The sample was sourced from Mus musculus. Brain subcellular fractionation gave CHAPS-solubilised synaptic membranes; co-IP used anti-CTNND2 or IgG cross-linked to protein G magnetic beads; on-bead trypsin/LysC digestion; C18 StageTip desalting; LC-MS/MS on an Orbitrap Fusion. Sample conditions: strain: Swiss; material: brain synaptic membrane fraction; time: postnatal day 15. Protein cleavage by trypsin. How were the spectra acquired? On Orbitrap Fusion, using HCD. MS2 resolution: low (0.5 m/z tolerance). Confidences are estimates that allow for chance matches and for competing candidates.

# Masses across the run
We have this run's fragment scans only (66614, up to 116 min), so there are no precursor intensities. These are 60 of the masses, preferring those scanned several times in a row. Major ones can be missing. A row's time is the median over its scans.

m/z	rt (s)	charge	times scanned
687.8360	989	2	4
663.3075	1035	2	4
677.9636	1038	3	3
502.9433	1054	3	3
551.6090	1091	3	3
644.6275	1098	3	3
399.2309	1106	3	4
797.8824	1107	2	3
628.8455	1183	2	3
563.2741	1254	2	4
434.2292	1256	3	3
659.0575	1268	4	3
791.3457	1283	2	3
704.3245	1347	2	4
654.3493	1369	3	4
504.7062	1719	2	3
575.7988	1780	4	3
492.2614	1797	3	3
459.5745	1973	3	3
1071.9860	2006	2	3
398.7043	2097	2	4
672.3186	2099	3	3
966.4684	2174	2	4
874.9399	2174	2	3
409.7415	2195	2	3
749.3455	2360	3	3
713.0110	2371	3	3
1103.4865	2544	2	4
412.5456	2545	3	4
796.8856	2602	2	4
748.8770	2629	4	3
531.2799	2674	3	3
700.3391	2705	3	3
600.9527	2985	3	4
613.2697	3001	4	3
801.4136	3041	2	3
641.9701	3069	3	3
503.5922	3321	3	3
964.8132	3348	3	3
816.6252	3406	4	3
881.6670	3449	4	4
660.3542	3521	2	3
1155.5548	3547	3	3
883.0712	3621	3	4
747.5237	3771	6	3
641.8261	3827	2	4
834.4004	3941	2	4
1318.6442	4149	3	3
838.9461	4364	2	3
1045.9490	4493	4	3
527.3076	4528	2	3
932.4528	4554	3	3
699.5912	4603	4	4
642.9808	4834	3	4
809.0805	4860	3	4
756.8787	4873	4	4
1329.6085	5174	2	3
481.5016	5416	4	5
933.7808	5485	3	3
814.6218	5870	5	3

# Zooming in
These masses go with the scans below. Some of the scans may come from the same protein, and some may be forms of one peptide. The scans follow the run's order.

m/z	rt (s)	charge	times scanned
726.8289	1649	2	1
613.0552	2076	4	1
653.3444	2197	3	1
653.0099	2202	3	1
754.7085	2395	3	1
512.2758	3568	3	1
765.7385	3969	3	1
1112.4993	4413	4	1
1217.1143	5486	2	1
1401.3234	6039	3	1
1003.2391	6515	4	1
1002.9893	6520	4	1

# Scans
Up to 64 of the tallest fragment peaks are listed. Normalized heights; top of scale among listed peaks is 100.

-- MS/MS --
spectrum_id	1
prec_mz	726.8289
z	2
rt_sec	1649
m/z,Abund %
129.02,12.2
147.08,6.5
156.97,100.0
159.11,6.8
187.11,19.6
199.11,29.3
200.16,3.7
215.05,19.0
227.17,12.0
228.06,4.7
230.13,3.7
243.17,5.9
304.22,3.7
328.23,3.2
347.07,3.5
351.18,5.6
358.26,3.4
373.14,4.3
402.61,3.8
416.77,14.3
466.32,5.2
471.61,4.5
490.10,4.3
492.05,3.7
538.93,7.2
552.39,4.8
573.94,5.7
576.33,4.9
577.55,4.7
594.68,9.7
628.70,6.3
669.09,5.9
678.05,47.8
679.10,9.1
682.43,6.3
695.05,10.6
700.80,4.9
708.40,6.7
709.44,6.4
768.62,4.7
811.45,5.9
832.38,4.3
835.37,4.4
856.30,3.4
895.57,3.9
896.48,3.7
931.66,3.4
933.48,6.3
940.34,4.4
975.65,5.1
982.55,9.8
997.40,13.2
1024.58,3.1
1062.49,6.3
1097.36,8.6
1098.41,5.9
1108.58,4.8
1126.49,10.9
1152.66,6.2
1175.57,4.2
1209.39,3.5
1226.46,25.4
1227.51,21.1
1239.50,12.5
Annotated peaks:
129.02 → y1-H2O
147.08 → y1
199.11 → a2
227.17 → b2
328.23 → a3
347.07 → y3
982.55 → y9
1097.36 → y10
1098.41 → y10 isotope
1209.39 → y11-NH3
1226.46 → y11
1227.51 → y11 isotope
Rank 1: IIEDCSNSDETVK
ID confidence: firm
Could also be: none in contention

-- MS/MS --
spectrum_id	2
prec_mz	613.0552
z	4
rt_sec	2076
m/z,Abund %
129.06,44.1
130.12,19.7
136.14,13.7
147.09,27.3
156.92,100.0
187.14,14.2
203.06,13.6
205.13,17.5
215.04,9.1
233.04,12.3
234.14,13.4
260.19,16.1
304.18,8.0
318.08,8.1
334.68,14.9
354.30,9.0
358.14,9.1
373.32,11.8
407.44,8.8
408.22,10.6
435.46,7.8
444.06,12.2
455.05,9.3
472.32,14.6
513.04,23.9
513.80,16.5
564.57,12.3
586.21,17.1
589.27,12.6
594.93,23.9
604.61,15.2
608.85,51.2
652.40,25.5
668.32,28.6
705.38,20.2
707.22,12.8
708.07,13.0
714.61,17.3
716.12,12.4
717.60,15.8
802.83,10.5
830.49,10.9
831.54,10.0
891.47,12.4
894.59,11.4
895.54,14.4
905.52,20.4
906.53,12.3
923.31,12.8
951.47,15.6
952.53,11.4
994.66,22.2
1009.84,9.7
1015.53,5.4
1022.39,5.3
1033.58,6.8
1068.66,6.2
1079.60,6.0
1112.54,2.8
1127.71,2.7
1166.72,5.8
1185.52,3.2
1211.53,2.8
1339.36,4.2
Annotated peaks:
129.06 → y1-H2O
136.14 → Y immonium
147.09 → y1
234.14 → y2
304.18 → y3-NH3
334.68 → y6^2+
408.22 → y4
435.46 → y12^3+
594.93 → b16^3+
608.85 → parent-H2O^4+
652.40 → y12^2+
668.32 → y6
830.49 → y15^2+
891.47 → b16^2+
894.59 → y8
905.52 → b8
906.53 → b8 isotope
951.47 → y9
952.53 → y9 isotope
1068.66 → y19^2+
1079.60 → y10
1166.72 → y11
Rank 1: KANFSLEDIQHSKGPEPYSSSK
ID confidence: firm
Could also be: none in contention

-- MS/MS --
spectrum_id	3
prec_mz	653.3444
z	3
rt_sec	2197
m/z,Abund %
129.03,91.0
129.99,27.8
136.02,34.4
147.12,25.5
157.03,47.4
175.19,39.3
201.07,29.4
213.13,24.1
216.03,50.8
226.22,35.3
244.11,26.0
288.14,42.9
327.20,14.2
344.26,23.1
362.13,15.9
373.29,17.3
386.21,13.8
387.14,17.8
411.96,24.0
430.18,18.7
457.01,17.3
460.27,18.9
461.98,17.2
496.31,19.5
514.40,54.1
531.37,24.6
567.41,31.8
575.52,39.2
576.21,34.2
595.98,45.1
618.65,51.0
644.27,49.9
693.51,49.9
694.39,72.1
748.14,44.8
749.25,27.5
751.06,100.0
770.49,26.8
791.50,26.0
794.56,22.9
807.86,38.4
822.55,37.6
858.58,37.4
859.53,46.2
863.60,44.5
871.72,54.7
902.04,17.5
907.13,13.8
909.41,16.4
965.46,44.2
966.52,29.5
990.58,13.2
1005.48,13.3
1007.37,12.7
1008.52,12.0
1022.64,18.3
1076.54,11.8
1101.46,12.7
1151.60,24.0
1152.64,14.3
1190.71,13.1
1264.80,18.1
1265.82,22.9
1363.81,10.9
Annotated peaks:
136.02 → Y immonium
157.03 → y1-H2O
175.19 → y1
216.03 → b2
288.14 → y2
327.20 → b3-NH3
344.26 → b3
411.96 → y6^2+
514.40 → b13^3+ or y4-NH3
531.37 → y4
576.21 → y9^2+
693.51 → b6
694.39 → y5
751.06 → y12^2+
807.86 → y13^2+
822.55 → y6
871.72 → y14^2+
1022.64 → y8
1151.60 → y9
1152.64 → y9 isotope
1264.80 → y10
1363.81 → y11
Rank 1: SQQLHVLEAEKYNEIR isolated at M+1
ID confidence: firm
Could also be: none in contention

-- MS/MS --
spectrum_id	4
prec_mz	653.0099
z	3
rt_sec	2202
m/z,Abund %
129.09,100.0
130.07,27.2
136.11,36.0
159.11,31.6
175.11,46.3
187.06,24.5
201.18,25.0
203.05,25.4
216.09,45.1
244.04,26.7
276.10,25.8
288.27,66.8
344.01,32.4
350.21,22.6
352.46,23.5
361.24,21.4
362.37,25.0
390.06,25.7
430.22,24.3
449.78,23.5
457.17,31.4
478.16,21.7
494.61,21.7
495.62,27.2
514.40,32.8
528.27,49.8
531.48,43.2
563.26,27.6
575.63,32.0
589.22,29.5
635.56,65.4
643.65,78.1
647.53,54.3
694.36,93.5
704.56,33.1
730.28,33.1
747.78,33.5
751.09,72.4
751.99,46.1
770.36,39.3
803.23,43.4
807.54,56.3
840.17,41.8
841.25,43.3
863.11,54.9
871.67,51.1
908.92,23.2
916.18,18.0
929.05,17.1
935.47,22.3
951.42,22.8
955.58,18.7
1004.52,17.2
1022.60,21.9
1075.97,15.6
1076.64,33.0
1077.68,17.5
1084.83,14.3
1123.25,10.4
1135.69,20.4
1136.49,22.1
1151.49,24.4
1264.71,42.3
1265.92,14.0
Annotated peaks:
136.11 → Y immonium
175.11 → y1
216.09 → b2
288.27 → y2
457.17 → b4
514.40 → b13^3+
531.48 → y4
694.36 → y5
751.09 → y12^2+
807.54 → y13^2+
871.67 → y14^2+
935.47 → b8 or y15^2+
951.42 → y7
1004.52 → y8-H2O
1022.60 → y8
1135.69 → b10
1151.49 → y9
1264.71 → y10
Rank 1: SQQLHVLEAEKYNEIR
ID confidence: firm
Could also be: none in contention

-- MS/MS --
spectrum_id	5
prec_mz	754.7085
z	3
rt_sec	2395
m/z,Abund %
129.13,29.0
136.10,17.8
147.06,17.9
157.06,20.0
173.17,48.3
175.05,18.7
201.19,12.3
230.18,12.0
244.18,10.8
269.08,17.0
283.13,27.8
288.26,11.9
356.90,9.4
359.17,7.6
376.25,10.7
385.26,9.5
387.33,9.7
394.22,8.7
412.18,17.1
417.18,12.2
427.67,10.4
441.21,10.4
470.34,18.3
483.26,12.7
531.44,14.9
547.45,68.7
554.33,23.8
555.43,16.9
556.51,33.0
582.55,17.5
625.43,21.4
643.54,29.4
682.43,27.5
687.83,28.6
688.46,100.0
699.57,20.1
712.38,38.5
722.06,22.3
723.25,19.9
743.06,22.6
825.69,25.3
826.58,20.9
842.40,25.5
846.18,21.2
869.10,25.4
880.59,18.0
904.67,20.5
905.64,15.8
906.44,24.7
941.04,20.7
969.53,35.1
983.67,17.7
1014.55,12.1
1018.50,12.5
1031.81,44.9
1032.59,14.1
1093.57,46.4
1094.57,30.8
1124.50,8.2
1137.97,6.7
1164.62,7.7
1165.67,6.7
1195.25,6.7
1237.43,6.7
Annotated peaks:
173.17 → a2
175.05 → y1
201.19 → b2
288.26 → y2
356.90 → y6^2+
417.18 → y3
470.34 → y8^2+
483.26 → b5
547.45 → y10^2+
554.33 → y4
625.43 → y5
688.46 → y20^3+
712.38 → y6
846.18 → b18-H2O^2+
969.53 → b10
1031.81 → y20^2+
1093.57 → y10
1094.57 → y10 isotope
1164.62 → y11
1165.67 → y11 isotope
Rank 1: SIPGQEAQGTEAPGNISAHELR
ID confidence: firm
Could also be: none in contention

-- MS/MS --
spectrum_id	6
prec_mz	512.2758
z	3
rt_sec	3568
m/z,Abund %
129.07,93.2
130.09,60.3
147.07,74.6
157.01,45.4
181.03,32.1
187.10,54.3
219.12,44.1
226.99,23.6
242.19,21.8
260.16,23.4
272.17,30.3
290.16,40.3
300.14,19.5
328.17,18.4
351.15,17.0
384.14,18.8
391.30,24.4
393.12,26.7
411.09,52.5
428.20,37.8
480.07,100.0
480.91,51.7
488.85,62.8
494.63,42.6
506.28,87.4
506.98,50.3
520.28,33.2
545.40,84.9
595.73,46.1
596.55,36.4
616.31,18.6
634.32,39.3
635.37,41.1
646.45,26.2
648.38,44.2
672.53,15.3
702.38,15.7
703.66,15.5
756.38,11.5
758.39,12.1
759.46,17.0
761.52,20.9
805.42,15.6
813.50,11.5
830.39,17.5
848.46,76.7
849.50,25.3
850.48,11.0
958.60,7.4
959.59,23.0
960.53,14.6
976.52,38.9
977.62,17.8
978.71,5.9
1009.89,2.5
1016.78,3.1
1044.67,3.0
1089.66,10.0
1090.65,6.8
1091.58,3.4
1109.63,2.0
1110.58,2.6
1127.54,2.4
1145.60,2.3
Annotated peaks:
129.07 → y1-H2O
147.07 → y1
226.99 → b2-NH3
242.19 → y2-H2O
260.16 → y2
328.17 → b3-NH3
391.30 → y3
428.20 → b4-H2O
488.85 → y8^2+
506.28 → parent-H2O^3+
520.28 → y4
545.40 → y9^2+
595.73 → y10^2+
646.45 → y11^2+
648.38 → y5
703.66 → y12^2+
756.38 → b7-H2O
761.52 → y6
848.46 → y7
849.50 → y7 isotope
958.60 → y8-H2O
976.52 → y8
977.62 → y8 isotope
1089.66 → y9
1090.65 → y9 isotope
1127.54 → b10-NH3
Rank 1: QDTTIQSLKEMLK
ID confidence: firm
Could also be: none in contention

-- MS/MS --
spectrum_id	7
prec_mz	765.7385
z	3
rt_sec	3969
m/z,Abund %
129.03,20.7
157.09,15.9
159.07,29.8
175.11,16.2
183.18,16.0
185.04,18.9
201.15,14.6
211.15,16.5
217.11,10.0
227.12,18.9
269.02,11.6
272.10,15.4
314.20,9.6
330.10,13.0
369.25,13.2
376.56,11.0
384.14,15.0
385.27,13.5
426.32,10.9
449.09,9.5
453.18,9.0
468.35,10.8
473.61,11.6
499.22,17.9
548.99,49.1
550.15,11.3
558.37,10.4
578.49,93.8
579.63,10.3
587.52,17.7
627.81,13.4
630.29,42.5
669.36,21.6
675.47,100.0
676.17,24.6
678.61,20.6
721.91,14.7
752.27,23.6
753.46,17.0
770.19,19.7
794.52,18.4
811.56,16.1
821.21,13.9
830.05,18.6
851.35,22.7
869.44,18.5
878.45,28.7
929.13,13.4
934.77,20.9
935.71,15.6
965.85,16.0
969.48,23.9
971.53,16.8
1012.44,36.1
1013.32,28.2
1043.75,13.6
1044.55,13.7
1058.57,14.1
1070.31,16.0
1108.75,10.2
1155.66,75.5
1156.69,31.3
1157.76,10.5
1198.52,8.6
Annotated peaks:
272.10 → b3
369.25 → b4
426.32 → b5
578.49 → y11^2+
627.81 → y12^2+
630.29 → y5
675.47 → y20^3+
678.61 → y13^2+
752.27 → b8-H2O
821.21 → y16^2+
851.35 → b9-H2O
869.44 → b9
878.45 → y17^2+
971.53 → y9
1012.44 → y20^2+
1058.57 → y10
1155.66 → y11
1156.69 → y11 isotope
Rank 1: TGLPGNDDVATVPSGGKVPWSLK
ID confidence: firm
Could also be: none in contention

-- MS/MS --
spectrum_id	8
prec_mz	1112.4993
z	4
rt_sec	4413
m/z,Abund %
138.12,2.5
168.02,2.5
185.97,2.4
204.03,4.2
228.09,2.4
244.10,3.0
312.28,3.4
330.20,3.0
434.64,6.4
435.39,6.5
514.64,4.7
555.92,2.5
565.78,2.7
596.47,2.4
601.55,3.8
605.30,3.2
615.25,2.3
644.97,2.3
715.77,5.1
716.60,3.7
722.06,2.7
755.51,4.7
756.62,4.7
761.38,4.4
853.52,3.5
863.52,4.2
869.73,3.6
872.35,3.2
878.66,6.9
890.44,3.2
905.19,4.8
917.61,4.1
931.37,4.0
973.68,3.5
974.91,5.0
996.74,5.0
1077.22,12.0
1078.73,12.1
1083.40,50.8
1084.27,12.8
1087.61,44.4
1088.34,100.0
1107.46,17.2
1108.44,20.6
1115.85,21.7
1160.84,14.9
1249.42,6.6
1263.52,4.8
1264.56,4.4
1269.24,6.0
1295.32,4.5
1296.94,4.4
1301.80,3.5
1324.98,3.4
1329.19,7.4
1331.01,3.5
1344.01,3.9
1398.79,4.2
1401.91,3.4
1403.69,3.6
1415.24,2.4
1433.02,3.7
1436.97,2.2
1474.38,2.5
Annotated peaks: -
Rank 1: none found

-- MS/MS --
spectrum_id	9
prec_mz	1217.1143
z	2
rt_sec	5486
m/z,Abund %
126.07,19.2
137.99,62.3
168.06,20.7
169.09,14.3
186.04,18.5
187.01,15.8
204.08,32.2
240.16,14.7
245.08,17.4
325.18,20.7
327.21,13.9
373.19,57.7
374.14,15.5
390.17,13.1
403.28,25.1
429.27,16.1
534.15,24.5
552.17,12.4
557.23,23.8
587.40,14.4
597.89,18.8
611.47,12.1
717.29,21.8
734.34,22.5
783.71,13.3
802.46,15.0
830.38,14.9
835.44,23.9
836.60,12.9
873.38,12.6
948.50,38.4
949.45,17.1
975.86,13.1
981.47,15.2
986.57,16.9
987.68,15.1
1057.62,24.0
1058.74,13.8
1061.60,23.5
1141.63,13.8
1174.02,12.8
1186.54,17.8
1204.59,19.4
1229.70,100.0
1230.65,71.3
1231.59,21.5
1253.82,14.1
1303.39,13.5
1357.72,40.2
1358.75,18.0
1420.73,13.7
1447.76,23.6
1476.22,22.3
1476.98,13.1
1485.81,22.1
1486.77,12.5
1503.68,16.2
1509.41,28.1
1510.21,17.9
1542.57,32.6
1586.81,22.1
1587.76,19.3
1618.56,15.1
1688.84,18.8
Annotated peaks:
327.21 → b4-H2O
403.28 → y4
534.15 → y5
587.40 → b6
717.29 → b7-NH3
734.34 → b7 or y7
830.38 → b8-NH3
835.44 → y8
836.60 → y8 isotope
948.50 → y9 or b9
1061.60 → y10
1186.54 → b11-H2O
1204.59 → b11
1229.70 → y12
1230.65 → y12 isotope
1357.72 → y13
1358.75 → y13 isotope
1485.81 → y14
1486.77 → y14 isotope
1586.81 → y15
1587.76 → y15 isotope
Rank 1: GTGENQFLTQQPAIITSIMGNGR
ID confidence: firm
Could also be: none in contention

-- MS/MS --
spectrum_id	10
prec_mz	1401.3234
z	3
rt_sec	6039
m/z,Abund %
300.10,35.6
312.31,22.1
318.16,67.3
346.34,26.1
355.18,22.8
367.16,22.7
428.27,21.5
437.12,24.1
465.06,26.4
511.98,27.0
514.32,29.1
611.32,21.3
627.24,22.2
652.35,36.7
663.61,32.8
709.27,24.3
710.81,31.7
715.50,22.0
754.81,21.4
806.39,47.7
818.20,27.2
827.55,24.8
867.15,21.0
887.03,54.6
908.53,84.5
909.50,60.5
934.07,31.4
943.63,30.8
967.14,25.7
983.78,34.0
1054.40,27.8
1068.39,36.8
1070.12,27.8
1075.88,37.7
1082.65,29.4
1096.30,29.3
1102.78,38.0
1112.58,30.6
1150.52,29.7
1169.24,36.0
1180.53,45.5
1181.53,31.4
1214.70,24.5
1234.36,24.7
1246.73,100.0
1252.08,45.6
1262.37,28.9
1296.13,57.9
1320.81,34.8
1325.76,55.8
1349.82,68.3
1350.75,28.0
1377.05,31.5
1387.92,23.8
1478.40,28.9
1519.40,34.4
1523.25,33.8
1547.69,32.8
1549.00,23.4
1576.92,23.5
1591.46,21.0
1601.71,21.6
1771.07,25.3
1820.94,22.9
Annotated peaks:
300.10 → b3-H2O
318.16 → b3
437.12 → a4 or b8^2+
465.06 → b4
514.32 → y4
611.32 → y5
806.39 → y14^2+
1180.53 → y34^3+
1214.70 → b24-H2O^2+
1349.82 → y26^2+
1519.40 → y29^2+
1547.69 → y30^2+
1591.46 → y31^2+
1771.07 → b17
Rank 1: TSEFPTPLFSGPLEPVACGSVISEGSPLTEQEESSPSHDR isolated at M+1
ID confidence: good
Could also be: none in contention

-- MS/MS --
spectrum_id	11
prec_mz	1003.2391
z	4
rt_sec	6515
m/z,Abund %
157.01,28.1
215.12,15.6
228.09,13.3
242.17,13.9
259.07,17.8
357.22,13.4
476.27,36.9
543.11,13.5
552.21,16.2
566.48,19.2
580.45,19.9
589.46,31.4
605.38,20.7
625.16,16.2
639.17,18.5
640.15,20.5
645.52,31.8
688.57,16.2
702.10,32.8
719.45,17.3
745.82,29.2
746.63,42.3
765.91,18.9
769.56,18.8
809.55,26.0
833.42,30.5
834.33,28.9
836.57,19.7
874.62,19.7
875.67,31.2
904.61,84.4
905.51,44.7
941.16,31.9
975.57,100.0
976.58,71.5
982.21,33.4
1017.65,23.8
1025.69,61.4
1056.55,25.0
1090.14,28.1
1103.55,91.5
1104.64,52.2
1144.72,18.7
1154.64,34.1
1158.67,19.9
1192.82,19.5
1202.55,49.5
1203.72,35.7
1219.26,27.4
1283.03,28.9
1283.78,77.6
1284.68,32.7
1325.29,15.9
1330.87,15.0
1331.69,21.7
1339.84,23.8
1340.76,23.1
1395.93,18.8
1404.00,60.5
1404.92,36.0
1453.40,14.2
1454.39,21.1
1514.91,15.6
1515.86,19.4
Annotated peaks:
157.01 → y1-H2O
259.07 → y2-NH3
476.27 → y4
552.21 → y10^2+
566.48 → b9^2+
605.38 → y5
645.52 → b11^2+
702.10 → b12^2+
765.91 → b13^2+
809.55 → b14^2+
833.42 → y7
904.61 → y8
905.51 → y8 isotope
975.57 → y9
976.58 → y9 isotope
1025.69 → b18^2+
1103.55 → y10
1104.64 → y10 isotope
1202.55 → y11
1203.72 → y11 isotope
1283.03 → b22^2+
1330.87 → b23-H2O^2+ or y12
1339.84 → b23^2+
1395.93 → y25^2+
1404.00 → b24^2+
1453.40 → b25^2+
Rank 1: KERESQMELSALQSMMAVQEEELQVQAADLESLTR isolated at M+2
ID confidence: tentative
Could also be: KERESQMELSALQ(+0.98)SMMAVQEEELQVQAADLESLTR isolated at M+1 (speculative); KERESQMELSALQSMMAVQ(+0.98)EEELQVQAADLESLTR isolated at M+1 (speculative)
The extra dalton could be deamidation or an isotope peak.

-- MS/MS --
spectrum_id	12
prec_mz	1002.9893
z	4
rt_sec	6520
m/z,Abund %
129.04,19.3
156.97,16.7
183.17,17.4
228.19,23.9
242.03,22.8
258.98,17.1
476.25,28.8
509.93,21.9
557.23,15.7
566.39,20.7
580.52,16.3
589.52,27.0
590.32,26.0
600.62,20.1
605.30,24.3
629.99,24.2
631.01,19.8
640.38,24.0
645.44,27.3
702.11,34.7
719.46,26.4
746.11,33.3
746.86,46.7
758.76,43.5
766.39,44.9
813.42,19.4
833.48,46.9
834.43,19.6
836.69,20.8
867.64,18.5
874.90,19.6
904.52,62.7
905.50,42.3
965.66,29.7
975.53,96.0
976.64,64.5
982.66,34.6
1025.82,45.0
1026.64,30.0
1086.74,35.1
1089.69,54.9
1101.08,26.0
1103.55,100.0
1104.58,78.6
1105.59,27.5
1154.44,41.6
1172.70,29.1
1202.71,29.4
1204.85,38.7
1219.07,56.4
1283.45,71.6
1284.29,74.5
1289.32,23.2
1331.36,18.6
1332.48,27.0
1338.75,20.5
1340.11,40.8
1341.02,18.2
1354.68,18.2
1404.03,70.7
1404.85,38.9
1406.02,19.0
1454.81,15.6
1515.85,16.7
Annotated peaks:
476.25 → y4
509.93 → b8^2+
566.39 → b9^2+
605.30 → y5
645.44 → b11^2+
702.11 → b12^2+
833.48 → y7
834.43 → y7 isotope
874.90 → b15^2+
904.52 → y8
905.50 → y8 isotope
975.53 → y9
976.64 → y9 isotope
1025.82 → b18^2+
1089.69 → b19^2+
1103.55 → y10
1104.58 → y10 isotope
1154.44 → b20^2+
1202.71 → y11
1283.45 → b22^2+
1340.11 → b23^2+
1404.03 → b24^2+
Rank 1: KERESQMELSALQSMMAVQEEELQVQAADLESLTR isolated at M+1
ID confidence: tentative
Could also be: KERESQMELSALQ(+0.98)SMMAVQEEELQVQAADLESLTR (speculative)
The extra dalton could be deamidation or an isotope peak.

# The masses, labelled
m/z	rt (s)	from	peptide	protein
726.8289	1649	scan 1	IIEDCSNSDETVK	Usp9x
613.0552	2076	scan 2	KANFSLEDIQHSKGPEPYSSSK	Hsd17b7
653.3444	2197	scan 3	SQQLHVLEAEKYNEIR isolated at M+1	Pde4dip
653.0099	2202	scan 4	SQQLHVLEAEKYNEIR	Pde4dip
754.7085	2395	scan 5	SIPGQEAQGTEAPGNISAHELR	a variant or close relative of Pde4dip
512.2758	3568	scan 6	QDTTIQSLKEMLK	Pde4dip
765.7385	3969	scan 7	TGLPGNDDVATVPSGGKVPWSLK	Tenm2
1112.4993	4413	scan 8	unassigned	-
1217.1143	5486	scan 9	GTGENQFLTQQPAIITSIMGNGR	Tenm2
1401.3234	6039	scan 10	TSEFPTPLFSGPLEPVACGSVISEGSPLTEQEESSPSHDR isolated at M+1	Srpk2
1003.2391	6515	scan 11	KERESQMELSALQSMMAVQEEELQVQAADLESLTR isolated at M+2 (uncertain)	a variant or close relative of Pde4dip
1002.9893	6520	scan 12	KERESQMELSALQSMMAVQEEELQVQAADLESLTR isolated at M+1 (uncertain)	a variant or close relative of Pde4dip

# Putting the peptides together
- Scans 3, 4, 5, 6, 11 and 12: 4 peptides of Myomegalin (Pde4dip, Q80YT7) or of its close relatives.
- Scans 7 and 9: 2 peptides of Teneurin-2 (Tenm2, Q9WTS5). These scans cover residues 420-442 and 1187-1209 of its 2764 residues.